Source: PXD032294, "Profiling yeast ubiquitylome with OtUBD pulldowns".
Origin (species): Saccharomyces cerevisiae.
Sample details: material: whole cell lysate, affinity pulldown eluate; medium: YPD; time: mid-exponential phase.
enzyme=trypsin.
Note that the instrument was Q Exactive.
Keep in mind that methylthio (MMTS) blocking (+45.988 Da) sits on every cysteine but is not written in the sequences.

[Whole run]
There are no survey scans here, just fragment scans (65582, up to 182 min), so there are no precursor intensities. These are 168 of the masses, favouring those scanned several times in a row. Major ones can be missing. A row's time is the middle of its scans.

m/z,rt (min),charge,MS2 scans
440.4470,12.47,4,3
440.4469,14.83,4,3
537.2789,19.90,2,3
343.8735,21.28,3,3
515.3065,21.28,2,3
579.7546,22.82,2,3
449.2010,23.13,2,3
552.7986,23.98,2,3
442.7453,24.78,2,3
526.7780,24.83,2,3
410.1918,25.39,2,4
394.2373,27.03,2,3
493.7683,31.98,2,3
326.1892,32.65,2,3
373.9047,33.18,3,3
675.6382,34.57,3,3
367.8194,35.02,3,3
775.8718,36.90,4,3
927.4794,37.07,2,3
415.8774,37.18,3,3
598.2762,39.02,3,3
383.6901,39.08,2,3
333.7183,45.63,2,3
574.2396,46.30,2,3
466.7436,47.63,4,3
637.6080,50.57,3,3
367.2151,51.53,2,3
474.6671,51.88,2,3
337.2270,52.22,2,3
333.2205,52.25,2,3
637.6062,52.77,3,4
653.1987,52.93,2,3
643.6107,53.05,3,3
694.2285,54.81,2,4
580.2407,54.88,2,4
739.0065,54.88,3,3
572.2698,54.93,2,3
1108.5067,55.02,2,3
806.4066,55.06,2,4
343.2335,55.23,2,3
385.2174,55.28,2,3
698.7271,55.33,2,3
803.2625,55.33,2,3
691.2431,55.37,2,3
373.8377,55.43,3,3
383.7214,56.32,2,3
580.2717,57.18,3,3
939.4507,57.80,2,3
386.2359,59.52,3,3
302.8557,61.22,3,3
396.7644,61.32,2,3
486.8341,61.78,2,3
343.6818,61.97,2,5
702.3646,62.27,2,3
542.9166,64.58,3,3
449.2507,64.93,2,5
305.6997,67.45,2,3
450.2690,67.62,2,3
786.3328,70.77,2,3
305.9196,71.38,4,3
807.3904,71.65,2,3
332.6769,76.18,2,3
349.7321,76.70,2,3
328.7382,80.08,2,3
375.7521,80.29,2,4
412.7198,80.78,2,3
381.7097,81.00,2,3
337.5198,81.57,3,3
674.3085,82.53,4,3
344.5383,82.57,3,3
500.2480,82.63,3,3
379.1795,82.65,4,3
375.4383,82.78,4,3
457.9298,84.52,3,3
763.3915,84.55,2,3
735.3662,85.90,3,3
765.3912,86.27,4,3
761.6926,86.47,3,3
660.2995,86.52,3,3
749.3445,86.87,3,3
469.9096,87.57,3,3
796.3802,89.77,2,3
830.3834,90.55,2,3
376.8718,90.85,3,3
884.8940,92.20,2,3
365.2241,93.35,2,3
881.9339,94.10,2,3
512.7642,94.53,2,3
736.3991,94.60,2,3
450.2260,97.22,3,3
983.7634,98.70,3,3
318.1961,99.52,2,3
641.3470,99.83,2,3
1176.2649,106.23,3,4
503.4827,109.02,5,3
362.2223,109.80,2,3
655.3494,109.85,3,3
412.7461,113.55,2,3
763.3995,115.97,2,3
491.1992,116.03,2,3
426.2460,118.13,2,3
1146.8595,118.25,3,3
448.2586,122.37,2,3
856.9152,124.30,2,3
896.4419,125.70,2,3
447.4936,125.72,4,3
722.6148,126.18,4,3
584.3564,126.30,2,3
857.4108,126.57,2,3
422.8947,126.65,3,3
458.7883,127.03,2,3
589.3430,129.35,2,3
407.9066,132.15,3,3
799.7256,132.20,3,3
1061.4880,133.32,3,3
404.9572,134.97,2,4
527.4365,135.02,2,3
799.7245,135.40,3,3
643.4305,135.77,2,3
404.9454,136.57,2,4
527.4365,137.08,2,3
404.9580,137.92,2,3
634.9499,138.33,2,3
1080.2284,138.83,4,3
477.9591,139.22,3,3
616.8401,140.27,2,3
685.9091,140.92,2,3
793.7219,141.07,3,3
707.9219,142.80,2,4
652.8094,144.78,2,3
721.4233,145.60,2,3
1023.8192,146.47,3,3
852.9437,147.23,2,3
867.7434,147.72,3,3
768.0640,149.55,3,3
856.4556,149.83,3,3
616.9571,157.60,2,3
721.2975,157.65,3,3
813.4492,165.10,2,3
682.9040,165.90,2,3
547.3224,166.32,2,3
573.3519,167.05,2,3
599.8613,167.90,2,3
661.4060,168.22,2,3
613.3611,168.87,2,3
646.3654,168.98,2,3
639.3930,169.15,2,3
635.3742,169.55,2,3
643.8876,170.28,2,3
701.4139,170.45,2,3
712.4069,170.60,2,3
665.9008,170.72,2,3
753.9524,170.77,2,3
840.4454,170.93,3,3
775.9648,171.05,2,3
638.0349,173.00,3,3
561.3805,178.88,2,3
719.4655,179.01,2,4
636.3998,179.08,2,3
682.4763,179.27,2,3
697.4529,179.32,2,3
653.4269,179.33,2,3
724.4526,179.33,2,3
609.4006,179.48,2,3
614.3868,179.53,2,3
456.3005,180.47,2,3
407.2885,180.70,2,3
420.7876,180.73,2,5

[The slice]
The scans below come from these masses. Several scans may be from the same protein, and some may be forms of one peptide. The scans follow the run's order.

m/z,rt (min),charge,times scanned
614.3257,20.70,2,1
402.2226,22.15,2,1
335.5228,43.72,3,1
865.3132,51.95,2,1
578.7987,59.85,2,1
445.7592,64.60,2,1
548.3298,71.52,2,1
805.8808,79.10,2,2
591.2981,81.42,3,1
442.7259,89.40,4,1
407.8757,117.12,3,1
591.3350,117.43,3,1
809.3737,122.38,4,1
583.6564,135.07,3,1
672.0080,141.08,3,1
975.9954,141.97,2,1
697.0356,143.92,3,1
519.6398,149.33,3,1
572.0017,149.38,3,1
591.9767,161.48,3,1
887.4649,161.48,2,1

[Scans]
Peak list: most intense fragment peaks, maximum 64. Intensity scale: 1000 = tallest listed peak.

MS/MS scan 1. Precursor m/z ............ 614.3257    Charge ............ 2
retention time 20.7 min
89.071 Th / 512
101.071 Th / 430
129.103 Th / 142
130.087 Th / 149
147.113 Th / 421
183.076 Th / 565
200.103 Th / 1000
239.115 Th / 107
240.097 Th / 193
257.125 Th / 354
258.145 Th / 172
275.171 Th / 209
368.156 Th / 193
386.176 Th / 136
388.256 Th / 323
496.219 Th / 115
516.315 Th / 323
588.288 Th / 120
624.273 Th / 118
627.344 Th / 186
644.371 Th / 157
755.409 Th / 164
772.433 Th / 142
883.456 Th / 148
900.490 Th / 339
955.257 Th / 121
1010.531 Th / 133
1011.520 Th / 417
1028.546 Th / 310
Sequence: AQQQQQQLQK [99%]
Protein: General negative regulator of transcription subunit 1 (CDC39, P25655)
What each peak is: Q immonium (101.071); y1-H2O (129.103); y1-NH3 (130.087); y1 (147.113); b2-NH3 (183.076); b2 (200.103); int QQ (257.125); y2-NH3 (258.145); y2 (275.171); y3 (388.256); y4 (516.315); y5-NH3 (627.344); y5 (644.371); y6-NH3 (755.409); y6 (772.433); y7-NH3 (883.456); y7 (900.490); y8-NH3 (1011.520); y8 (1028.546)

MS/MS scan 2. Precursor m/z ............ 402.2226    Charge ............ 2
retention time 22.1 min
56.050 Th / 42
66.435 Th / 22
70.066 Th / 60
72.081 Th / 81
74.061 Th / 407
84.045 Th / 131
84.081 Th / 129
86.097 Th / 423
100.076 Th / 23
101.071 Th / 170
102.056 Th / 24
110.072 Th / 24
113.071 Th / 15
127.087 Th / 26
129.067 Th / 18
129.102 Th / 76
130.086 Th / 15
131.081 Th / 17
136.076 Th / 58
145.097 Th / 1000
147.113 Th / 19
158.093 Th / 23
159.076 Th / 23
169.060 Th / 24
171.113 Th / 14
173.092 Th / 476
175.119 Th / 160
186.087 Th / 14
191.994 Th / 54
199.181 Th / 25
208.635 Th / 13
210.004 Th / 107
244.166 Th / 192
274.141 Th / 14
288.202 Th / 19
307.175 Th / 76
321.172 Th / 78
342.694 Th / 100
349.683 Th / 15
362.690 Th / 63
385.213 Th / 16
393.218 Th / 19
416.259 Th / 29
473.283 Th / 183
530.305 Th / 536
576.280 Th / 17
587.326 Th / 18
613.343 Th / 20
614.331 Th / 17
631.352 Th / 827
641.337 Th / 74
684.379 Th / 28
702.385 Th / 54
Sequence: TATGGQLR [99%]
Protein: Long-chain-fatty-acid--CoA ligase 1 (FAA1, P30624)
What each peak is: a1 (74.061); Q-NH3 immonium (84.045); L/I immonium (86.097); Q immonium (101.071); int TG-CO (131.081); a2 (145.097); y1-NH3 (158.093); int TG (159.076); b2 (173.092); y1 (175.119); int GQ (186.087); b3 (274.141); y2 (288.202); y6-H2O(2+) (307.175); y7-H2O(2+) (342.694); p-H2O(2+) (393.218); y3 (416.259); y4 (473.283); y5 (530.305); y6-H2O (613.343); y6-NH3 (614.331); y6 (631.352); y7-H2O (684.379); y7 (702.385)

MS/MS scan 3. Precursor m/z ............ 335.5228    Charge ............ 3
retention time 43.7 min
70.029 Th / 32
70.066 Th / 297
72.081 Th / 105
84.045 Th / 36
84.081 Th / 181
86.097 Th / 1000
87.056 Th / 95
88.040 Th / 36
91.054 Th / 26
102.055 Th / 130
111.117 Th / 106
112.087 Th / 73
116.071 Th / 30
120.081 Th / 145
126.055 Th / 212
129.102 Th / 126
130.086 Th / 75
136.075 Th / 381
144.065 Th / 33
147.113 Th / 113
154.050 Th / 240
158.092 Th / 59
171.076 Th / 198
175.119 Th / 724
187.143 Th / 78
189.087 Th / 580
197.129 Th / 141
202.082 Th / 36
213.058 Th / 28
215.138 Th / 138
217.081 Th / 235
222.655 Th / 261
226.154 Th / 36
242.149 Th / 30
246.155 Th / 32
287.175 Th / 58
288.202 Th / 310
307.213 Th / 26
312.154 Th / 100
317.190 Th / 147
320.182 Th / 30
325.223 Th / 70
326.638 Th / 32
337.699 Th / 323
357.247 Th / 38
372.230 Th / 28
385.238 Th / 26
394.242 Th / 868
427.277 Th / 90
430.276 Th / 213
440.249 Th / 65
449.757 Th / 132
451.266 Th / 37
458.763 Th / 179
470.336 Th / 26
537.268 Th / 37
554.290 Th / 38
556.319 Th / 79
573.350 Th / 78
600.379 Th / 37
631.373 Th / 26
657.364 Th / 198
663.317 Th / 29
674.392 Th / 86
Sequence: KPVDNYLR [95%]
Protein: General negative regulator of transcription subunit 1 (CDC39, P25655)
What each peak is: P immonium (70.066); V immonium (72.081); K-NH3 immonium (84.081); L/I immonium (86.097); N immonium (87.056); D immonium (88.040); R-NH3 immonium (112.087); Y immonium (136.075); y1-NH3 (158.092); y1 (175.119); b2 (226.154); y2 (288.202); b3-H2O (307.213); int PVD (312.154); b3 (325.223); b4 (440.249); y3 (451.266); b5-NH3 (537.268); b5 (554.290)

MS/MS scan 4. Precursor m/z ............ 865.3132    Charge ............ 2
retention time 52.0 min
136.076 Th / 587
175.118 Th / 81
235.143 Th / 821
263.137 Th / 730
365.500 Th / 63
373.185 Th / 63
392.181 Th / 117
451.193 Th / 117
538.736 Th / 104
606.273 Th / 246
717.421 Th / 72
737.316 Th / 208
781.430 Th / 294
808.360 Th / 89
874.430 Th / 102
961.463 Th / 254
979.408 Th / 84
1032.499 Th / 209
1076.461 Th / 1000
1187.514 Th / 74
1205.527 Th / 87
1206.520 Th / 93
Sequence: none found

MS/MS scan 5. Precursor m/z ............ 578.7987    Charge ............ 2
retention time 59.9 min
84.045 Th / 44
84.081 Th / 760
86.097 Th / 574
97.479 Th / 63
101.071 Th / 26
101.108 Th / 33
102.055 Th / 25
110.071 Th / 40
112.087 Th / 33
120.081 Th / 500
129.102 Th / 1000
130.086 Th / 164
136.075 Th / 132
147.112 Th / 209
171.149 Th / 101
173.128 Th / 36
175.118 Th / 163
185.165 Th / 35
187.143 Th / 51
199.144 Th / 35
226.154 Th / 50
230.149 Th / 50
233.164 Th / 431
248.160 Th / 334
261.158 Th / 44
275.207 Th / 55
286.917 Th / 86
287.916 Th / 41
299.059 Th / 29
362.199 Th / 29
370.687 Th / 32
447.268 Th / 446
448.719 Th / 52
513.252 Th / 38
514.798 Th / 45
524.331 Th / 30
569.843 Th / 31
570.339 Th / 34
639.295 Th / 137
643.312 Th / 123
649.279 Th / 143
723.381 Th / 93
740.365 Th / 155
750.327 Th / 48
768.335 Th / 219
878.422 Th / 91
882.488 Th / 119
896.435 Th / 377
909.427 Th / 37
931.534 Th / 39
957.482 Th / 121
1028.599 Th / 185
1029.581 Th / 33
Sequence: FIKEFEDTK [99%]
Protein: General negative regulator of transcription subunit 1 (CDC39, P25655)
What each peak is: E-H2O immonium (84.045); K-NH3 immonium (84.081); L/I immonium (86.097); K immonium (101.108); E immonium (102.055); F immonium (120.081); y1-H2O (129.102); y1-NH3 (130.086); y1 (147.112); y2-H2O (230.149); a2 (233.164); y2 (248.160); b2 (261.158); y7(2+) (448.719); y5 (639.295); y6-H2O (750.327); y6 (768.335); y7-H2O (878.422); y7 (896.435); b7 (909.427)

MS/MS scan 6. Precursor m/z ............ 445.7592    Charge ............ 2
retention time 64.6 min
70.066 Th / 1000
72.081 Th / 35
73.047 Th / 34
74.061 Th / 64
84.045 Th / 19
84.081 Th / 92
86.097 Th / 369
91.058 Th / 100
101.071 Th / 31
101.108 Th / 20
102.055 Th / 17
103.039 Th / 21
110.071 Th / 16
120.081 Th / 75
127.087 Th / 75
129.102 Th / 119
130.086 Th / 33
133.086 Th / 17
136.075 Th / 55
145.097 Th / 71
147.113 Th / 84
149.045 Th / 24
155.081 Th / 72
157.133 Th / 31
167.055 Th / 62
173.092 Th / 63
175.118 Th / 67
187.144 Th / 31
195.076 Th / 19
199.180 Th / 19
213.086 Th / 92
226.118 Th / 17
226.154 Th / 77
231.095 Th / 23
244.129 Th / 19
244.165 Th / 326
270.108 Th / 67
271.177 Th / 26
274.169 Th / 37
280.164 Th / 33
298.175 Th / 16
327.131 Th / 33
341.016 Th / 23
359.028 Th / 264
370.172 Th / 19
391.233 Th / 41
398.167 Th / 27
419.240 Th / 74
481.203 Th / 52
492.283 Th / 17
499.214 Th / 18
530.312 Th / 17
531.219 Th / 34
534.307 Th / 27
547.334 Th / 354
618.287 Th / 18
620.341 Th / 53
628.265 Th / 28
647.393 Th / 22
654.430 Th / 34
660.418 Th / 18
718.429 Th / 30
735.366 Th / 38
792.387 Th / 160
Sequence: TAAIIM(ox)VR [98%]
Protein: General negative regulator of transcription subunit 1 (CDC39, P25655)
What each peak is: V immonium (72.081); a1 (74.061); L/I immonium (86.097); a2 (145.097); b2-H2O (155.081); b2 (173.092); y1 (175.118); b3-H2O (226.118); b3 (244.129); y4 (534.307); y5 (647.393); y6-CH4SO (654.430); y6 (718.429)

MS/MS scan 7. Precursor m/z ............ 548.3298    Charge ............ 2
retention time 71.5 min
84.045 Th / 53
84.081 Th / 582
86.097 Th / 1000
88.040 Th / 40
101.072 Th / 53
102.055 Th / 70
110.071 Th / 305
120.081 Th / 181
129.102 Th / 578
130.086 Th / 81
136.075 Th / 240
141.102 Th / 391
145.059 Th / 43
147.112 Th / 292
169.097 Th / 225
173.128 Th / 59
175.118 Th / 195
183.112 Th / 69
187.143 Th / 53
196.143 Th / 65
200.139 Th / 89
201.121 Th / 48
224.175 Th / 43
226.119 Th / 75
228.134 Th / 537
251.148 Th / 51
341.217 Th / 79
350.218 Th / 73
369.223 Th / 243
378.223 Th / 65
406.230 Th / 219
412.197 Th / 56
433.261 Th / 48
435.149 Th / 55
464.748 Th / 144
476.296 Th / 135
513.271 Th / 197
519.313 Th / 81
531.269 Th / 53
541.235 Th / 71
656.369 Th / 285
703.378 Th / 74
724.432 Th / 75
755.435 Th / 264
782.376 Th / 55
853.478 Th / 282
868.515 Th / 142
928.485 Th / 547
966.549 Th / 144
Sequence: LNIVHITGTK [99%]
Protein: Folylpolyglutamate synthase (MET7, Q08645)
What each peak is: K-NH3 immonium (84.081); L/I immonium (86.097); H immonium (110.071); y1-H2O (129.102); y1-NH3 (130.086); y1 (147.112); a2 (200.139); b2 (228.134); int HI (251.148); b3 (341.217); int IVH (350.218); y7(2+) (378.223); y4 (406.230); y5 (519.313); y6 (656.369); y7 (755.435); y8 (868.515)

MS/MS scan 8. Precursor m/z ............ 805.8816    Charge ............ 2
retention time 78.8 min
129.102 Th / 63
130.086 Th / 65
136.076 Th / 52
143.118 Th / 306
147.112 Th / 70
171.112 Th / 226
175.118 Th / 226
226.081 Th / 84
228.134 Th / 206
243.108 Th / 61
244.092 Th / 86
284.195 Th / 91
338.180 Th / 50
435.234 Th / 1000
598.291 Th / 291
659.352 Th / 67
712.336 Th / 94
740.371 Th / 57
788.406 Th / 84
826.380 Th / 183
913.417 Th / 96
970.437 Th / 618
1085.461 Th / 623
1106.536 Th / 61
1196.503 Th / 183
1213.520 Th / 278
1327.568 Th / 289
Sequence: GILNQDGSNNYPYR [99%]
Protein: Vacuolar import and degradation protein 27 (VID27, P40157)
What each peak is: Y immonium (136.076); a2 (143.118); b2 (171.112); y1 (175.118); int LN (228.134); int NQ (243.108); int QD (244.092); b3 (284.195); y2 (338.180); y3 (435.234); y4 (598.291); y5 (712.336); y6 (826.380); y7 (913.417); y8 (970.437); y9 (1085.461); y10-NH3 (1196.503); y10 (1213.520); y11 (1327.568)

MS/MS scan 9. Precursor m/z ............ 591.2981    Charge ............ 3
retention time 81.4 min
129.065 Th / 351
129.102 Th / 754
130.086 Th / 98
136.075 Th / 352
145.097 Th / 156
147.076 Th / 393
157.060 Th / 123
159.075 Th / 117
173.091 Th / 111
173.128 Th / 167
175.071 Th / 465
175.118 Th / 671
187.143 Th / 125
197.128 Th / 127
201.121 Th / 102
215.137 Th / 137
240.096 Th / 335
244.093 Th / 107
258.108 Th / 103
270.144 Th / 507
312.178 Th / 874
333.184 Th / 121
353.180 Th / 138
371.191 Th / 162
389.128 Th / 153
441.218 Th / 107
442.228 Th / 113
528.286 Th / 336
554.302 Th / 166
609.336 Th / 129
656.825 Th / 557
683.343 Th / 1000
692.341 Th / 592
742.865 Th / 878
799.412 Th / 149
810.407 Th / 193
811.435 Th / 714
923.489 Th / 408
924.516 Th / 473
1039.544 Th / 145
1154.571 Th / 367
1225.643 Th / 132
Sequence: SSLTASADDLKEIEHR [99%]
Protein: Vacuolar import and degradation protein 27 (VID27, P40157)
What each peak is: int TA-CO (145.097); a2 (147.076); b2-H2O (157.060); int AS (159.075); int TA (173.091); int SL-CO (173.128); b2 (175.071); y1 (175.118); int LT-CO (187.143); int LT-H2O (197.128); int SL (201.121); int LT (215.137); b3-H2O (270.144); y2 (312.178); b4-H2O (371.191); int SADD (389.128); y3 (441.218); b5-H2O (442.228); y4 (554.302); y11(2+) (656.825); y5 (683.343); y12(2+) (692.341); y13(2+) (742.865); y14(2+) (799.412); y6 (811.435); y7 (924.516); y8 (1039.544); y9 (1154.571)

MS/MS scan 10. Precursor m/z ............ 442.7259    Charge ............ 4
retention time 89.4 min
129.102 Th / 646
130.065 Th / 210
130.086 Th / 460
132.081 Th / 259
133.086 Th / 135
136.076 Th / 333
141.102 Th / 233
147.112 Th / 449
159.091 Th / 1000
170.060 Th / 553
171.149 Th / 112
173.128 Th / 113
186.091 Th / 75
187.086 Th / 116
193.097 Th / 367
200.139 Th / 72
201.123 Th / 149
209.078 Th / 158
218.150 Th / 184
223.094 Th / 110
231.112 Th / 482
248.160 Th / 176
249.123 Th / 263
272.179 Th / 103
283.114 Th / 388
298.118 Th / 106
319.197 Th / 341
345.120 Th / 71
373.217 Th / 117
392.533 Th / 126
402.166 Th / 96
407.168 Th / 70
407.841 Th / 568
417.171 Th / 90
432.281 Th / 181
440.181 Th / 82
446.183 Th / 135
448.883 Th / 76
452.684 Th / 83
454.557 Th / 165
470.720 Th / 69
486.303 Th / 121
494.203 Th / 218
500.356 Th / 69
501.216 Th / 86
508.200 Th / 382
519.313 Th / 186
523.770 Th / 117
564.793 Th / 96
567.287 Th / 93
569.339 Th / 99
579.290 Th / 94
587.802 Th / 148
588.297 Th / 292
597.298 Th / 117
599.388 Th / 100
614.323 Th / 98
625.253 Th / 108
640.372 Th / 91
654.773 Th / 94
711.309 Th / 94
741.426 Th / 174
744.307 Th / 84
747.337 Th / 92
Sequence: EFLWQEGHTAHLTAK [99%]
Protein: Putative proline--tRNA ligase YHR020W (YHR020W, P38708)
What each peak is: y1-H2O (129.102); y1-NH3 (130.086); y1 (147.112); W immonium (159.091); y2-H2O (200.139); y2-NH3 (201.123); y2 (218.150); a2 (249.123); y3 (319.197); y4 (432.281); y10-H2O(2+) (523.770); y5 (569.339); y11-H2O(2+) (587.802); y11-NH3(2+) (588.297); y6 (640.372); y7 (741.426)

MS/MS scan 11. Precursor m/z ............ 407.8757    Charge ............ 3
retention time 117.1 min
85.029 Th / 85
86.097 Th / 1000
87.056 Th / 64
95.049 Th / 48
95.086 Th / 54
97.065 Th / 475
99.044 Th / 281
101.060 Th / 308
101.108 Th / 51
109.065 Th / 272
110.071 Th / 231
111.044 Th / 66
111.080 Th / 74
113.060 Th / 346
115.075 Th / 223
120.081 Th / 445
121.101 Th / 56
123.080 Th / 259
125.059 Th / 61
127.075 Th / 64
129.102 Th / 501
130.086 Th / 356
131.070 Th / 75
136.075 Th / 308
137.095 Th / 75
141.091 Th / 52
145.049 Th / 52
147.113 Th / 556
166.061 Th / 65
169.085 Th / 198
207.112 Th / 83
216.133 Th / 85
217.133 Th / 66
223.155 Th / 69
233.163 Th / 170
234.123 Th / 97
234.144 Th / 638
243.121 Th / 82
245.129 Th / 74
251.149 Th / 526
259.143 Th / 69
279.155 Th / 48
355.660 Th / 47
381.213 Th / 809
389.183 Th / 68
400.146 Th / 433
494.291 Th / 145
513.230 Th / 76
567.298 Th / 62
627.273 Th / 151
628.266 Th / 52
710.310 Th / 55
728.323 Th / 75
Sequence: LHCLNTLFSK [99%]
Protein: ATP-dependent RNA helicase DHH1 (DHH1, P39517)
What each peak is: L/I immonium (86.097); N immonium (87.056); K immonium (101.108); y2-NH3(2+) (109.065); H immonium (110.071); F immonium (120.081); y1-H2O (129.102); y1-NH3 (130.086); y1 (147.113); y2-H2O (216.133); a2 (223.155); y2 (234.144); b2 (251.149); b6-H2O(2+) (355.660); y3 (381.213); b3 (400.146); y4 (494.291); b4 (513.230); b5 (627.273); b6-H2O (710.310); b6 (728.323)

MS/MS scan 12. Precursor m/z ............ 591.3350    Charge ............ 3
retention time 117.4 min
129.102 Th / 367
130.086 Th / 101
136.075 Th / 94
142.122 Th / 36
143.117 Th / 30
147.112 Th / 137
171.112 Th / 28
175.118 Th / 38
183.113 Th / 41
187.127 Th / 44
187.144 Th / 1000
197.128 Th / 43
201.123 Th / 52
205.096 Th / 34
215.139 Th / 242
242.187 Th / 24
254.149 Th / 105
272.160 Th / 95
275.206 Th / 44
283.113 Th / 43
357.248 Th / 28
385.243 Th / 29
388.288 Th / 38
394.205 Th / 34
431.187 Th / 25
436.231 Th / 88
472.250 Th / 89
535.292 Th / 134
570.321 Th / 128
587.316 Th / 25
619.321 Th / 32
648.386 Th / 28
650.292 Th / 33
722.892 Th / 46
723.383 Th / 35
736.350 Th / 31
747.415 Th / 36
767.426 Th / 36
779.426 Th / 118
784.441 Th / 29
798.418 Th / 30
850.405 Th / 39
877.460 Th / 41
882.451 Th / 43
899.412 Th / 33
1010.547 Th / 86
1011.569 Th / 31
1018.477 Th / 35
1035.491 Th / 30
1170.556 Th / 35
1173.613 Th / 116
Sequence: TILSAIYKDTYDIKK [99%]
Protein: General negative regulator of transcription subunit 1 (CDC39, P25655)
What each peak is: y1-H2O (129.102); y1-NH3 (130.086); Y immonium (136.075); y1 (147.112); int LS-H2O (183.113); a2 (187.144); b2-H2O (197.128); int LS (201.123); b2 (215.139); int IK (242.187); int LSA-H2O (254.149); int LSA (272.160); y2 (275.206); int ILSA (385.243); y3 (388.288); y9(2+) (587.316); y12(2+) (722.892); y6 (767.426); y13(2+) (779.426); y7 (882.451); y8 (1010.547); y9 (1173.613)

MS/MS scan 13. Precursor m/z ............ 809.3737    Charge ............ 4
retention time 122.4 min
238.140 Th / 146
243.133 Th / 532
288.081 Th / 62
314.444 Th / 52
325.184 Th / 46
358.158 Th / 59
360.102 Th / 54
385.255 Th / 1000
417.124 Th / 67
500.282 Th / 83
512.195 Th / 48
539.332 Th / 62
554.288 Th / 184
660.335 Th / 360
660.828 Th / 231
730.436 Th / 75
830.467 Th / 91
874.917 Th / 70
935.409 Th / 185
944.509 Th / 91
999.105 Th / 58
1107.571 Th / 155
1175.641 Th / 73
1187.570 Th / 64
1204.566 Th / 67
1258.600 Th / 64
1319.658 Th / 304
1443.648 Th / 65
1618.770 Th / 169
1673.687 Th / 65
Sequence: LEDDGETTGFFFKEPSDPDYNTTKDPLR [90%]
Protein: GDP-Man:Man(3)GlcNAc(2)-PP-Dol alpha-1,2-mannosyltransferase (ALG11, P53954)
What each peak is: b2 (243.133); int DDG (288.081); b3 (358.158); int EDD (360.102); y3 (385.255); int EDDG (417.124); y4 (500.282); b5-H2O (512.195); y9(2+) (554.288); y11(2+) (660.335); y7 (830.467); y8 (944.509); y9 (1107.571); y20(2+) (1187.570); y11 (1319.658); y14 (1618.770)

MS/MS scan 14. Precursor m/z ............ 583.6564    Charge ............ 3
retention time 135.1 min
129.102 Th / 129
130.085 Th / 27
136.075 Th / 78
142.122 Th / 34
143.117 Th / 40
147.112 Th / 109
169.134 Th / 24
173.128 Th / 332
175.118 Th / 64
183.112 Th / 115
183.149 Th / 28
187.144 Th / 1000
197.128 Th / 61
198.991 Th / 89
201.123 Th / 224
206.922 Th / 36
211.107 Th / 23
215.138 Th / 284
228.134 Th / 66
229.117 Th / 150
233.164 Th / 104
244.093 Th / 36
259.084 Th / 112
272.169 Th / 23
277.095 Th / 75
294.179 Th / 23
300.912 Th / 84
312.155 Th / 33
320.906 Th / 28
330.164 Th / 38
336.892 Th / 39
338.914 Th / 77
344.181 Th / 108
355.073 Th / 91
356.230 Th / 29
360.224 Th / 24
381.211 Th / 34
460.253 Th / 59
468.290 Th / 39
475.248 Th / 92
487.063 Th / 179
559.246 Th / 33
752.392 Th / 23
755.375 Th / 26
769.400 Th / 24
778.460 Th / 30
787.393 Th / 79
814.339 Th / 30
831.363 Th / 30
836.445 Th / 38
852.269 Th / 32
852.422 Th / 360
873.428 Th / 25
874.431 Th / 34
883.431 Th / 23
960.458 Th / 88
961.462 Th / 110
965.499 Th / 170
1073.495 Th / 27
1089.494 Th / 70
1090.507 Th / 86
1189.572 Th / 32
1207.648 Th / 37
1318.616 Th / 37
Sequence: LDTVINKLPFNEAFK [99%]
Protein: General negative regulator of transcription subunit 1 (CDC39, P25655)
What each peak is: y1-H2O (129.102); y1-NH3 (130.085); y1 (147.112); y3(2+) (183.112); a2 (201.123); b2-H2O (211.107); b2 (229.117); y2 (294.179); b3-H2O (312.155); b3 (330.164); int INK (356.230); int PFNEA (559.246); y6 (755.375); y7 (852.422); y8 (965.499); y10 (1207.648)

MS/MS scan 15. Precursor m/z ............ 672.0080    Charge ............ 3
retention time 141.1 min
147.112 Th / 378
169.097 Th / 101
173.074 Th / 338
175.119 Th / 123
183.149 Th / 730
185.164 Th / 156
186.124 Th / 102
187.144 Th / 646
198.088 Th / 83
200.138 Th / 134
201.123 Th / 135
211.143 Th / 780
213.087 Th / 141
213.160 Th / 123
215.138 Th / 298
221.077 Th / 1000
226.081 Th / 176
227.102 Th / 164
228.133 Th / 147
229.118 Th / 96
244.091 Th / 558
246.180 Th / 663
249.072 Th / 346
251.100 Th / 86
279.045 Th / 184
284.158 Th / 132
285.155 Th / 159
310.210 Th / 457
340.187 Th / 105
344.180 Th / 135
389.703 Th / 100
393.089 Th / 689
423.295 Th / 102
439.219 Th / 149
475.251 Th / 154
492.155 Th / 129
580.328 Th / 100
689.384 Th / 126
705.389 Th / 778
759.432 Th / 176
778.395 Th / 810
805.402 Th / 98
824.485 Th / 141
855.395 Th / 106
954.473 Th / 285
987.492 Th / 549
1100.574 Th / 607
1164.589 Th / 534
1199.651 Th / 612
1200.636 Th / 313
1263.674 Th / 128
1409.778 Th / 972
Sequence: not identified

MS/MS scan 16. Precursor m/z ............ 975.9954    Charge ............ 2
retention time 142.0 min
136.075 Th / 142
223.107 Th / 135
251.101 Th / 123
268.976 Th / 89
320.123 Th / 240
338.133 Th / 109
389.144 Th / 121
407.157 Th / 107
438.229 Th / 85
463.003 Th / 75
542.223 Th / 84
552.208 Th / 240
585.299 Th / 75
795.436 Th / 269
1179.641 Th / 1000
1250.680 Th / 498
Sequence: SYSSYIAPISSPLFYQK [90%]
Protein: Protein arginine N-methyltransferase HSL7 (HSL7, P38274)
What each peak is: Y immonium (136.075); a2 (223.107); b2 (251.101); b3-H2O (320.123); b3 (338.133); b4-H2O (407.157); y3 (438.229); y4 (585.299); y6 (795.436); y10 (1179.641); y11 (1250.680)

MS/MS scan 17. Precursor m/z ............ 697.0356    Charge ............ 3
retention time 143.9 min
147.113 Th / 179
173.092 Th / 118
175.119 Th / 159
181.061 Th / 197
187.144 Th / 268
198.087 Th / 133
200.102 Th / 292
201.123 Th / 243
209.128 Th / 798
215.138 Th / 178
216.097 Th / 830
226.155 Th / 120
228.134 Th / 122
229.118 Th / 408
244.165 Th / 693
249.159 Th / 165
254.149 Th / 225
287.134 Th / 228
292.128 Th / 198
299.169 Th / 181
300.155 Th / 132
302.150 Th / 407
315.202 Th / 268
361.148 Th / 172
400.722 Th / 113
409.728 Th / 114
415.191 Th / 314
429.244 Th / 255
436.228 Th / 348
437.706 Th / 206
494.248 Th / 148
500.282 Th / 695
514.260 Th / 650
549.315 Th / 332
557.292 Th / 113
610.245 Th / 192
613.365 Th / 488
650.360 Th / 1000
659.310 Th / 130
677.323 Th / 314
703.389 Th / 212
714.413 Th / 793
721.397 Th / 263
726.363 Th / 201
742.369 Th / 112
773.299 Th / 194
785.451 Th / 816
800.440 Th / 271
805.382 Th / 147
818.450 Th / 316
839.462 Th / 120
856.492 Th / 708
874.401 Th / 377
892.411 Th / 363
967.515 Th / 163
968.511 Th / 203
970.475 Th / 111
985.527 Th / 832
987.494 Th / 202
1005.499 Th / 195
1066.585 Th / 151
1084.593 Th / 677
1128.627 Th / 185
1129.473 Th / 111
Sequence: SQAQVYQSIVEAATLANAPK [99%]
Protein: General negative regulator of transcription subunit 1 (CDC39, P25655)
What each peak is: y1 (147.113); int AT (173.092); int TL-CO (187.144); b2-H2O (198.087); int QA (200.102); int SI (201.123); int TL (215.138); b2 (216.097); y2-H2O (226.155); int QV (228.134); int VE (229.118); y2 (244.165); b3 (287.134); int YQ (292.128); int AQV (299.169); int VEA (300.155); y3 (315.202); b4 (415.191); y4 (429.244); y5 (500.282); b5 (514.260); y6 (613.365); b6-H2O (659.310); b6 (677.323); y7 (714.413); y8 (785.451); b7 (805.382); y9-NH3 (839.462); y9 (856.492); b8-H2O (874.401); b8 (892.411); y10-H2O (967.515); y10-NH3 (968.511); y10 (985.527); b9-H2O (987.494); b9 (1005.499); y11-H2O (1066.585); y11 (1084.593)

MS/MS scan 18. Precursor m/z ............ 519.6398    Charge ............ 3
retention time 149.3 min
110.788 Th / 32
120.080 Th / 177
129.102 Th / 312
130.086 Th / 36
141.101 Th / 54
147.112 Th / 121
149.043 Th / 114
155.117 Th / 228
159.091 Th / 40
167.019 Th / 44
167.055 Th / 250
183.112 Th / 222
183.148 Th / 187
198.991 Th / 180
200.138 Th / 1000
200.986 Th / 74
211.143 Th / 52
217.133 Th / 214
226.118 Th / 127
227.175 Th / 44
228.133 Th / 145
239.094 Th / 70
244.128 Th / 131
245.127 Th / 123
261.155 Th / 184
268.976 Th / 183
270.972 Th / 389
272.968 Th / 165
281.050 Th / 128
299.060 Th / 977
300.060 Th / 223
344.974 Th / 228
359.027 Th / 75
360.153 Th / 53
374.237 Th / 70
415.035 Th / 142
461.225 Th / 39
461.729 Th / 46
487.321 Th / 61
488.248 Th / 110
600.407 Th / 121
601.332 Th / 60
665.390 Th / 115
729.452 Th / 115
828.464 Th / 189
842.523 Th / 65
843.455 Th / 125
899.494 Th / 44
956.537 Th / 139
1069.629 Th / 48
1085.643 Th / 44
Sequence: NLPFDKIEILLNK [99%]
Protein: GDP-Man:Man(3)GlcNAc(2)-PP-Dol alpha-1,2-mannosyltransferase (ALG11, P53954)
What each peak is: F immonium (120.080); y1-H2O (129.102); y1-NH3 (130.086); y1 (147.112); a2 (200.138); b2 (228.133); y2-NH3 (244.128); y2 (261.155); int PFD (360.153); y3 (374.237); y4 (487.321); int PFDK (488.248); y5 (600.407); int PFDKI (601.332); y11(2+) (665.390); y6 (729.452); b7 (828.464); y7 (842.523); y9 (1085.643)

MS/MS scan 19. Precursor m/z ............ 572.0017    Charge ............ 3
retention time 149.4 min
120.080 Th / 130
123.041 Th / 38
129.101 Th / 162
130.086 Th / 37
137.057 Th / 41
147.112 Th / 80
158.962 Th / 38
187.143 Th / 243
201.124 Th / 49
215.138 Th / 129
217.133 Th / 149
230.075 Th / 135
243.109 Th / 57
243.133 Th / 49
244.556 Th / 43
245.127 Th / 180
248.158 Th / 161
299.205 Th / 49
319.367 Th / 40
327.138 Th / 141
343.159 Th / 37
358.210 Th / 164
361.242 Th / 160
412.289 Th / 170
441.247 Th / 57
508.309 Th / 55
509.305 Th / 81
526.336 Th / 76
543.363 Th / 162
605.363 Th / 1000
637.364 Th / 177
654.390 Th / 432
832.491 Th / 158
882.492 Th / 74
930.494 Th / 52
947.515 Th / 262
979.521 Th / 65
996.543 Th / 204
Sequence: KGILNQIDNLPFLTK [99%]
Protein: Long-chain-fatty-acid--CoA ligase 1 (FAA1, P30624)
What each peak is: F immonium (120.080); y1-H2O (129.101); y1-NH3 (130.086); y1 (147.112); int LT-CO (187.143); int LT (215.138); int PF-CO (217.133); int DN (230.075); int NQ (243.109); int PF (245.127); y2 (248.158); b3 (299.205); int IDN (343.159); int LPF (358.210); y3 (361.242); b4 (412.289); y4 (508.309); b5-NH3 (509.305); b5 (526.336); y5 (605.363); b6-NH3 (637.364); b6 (654.390); y7 (832.491); b8 (882.492); y8-NH3 (930.494); y8 (947.515); b9-NH3 (979.521); b9 (996.543)

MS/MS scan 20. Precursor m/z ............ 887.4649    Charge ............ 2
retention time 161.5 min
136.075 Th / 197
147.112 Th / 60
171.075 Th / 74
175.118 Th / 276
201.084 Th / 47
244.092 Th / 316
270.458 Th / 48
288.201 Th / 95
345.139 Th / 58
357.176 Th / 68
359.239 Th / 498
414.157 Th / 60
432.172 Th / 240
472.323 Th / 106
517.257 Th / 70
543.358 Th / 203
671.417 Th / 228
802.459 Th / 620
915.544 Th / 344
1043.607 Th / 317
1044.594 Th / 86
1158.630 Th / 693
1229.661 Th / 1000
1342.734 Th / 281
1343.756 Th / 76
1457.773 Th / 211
Sequence: STQDLADQLMQAIAIR [99%]
Protein: General negative regulator of transcription subunit 1 (CDC39, P25655)
What each peak is: b2-H2O (171.075); y1 (175.118); int QD (244.092); y2 (288.201); int TQD (345.139); int QDL (357.176); y3 (359.239); b4-H2O (414.157); b4 (432.172); y4 (472.323); y5 (543.358); y6 (671.417); y7 (802.459); y8 (915.544); y9 (1043.607); y10 (1158.630); y11 (1229.661); y12 (1342.734); y13 (1457.773)

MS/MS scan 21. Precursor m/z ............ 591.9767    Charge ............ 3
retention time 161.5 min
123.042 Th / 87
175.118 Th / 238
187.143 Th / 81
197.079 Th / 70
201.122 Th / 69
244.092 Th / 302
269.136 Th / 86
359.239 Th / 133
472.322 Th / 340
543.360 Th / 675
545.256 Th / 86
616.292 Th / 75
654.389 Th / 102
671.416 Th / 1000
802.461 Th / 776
The same neutral mass as scan 20, at another charge and at about the same time. The peaks in common include that scan's y1, y3, y4, y5, y6 and y7.
Sequence: STQDLADQLMQAIAIR [99%]
Protein: General negative regulator of transcription subunit 1 (CDC39, P25655)
What each peak is: y1 (175.118); int QD (244.092); y3 (359.239); y4 (472.322); y5 (543.360); b5 (545.256); b6 (616.292); y6-NH3 (654.389); y6 (671.416); y7 (802.461)

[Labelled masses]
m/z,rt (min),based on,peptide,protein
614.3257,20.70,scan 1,AQQQQQQLQK,CDC39
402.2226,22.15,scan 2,TATGGQLR,FAA1
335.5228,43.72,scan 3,KPVDNYLR,CDC39
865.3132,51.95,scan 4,no label,-
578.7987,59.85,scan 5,FIKEFEDTK,CDC39
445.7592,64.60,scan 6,TAAIIM(ox)VR,CDC39
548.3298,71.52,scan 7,LNIVHITGTK,MET7
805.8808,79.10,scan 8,GILNQDGSNNYPYR,VID27
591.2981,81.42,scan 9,SSLTASADDLKEIEHR,VID27
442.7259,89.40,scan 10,EFLWQEGHTAHLTAK,YHR020W
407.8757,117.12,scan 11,LHCLNTLFSK,DHH1
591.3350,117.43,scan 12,TILSAIYKDTYDIKK,CDC39
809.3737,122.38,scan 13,LEDDGETTGFFFKEPSDPDYNTTKDPLR,ALG11
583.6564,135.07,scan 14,LDTVINKLPFNEAFK,CDC39
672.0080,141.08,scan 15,no label,-
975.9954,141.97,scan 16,SYSSYIAPISSPLFYQK,HSL7
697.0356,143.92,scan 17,SQAQVYQSIVEAATLANAPK,CDC39
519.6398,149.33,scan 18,NLPFDKIEILLNK,ALG11
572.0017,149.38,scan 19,KGILNQIDNLPFLTK,FAA1
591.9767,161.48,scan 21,STQDLADQLMQAIAIR,CDC39
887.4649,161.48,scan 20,STQDLADQLMQAIAIR,CDC39

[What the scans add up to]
- Scans 1, 3, 5, 6, 12, 14, 17, 20 and 21: 8 peptides of General negative regulator of transcription subunit 1 (CDC39, P25655). These scans cover residues 468-482, 733-752, 1138-1145, 1209-1224, 1320-1329, 1548-1556, 1891-1898 and 1907-1921 of its 2108 residues.
- Scans 2 and 19: 2 peptides of Long-chain-fatty-acid--CoA ligase 1 (FAA1, P30624). These scans cover residues 373-387 and 421-428 of its 700 residues.
- Scans 8 and 9: 2 peptides of Vacuolar import and degradation protein 27 (VID27, P40157). These scans cover residues 165-180 and 713-726 of its 782 residues.
- Scans 13 and 18: 2 peptides of GDP-Man:Man(3)GlcNAc(2)-PP-Dol alpha-1,2-mannosyltransferase (ALG11, P53954). These scans cover residues 382-394 and 460-487 of its 548 residues.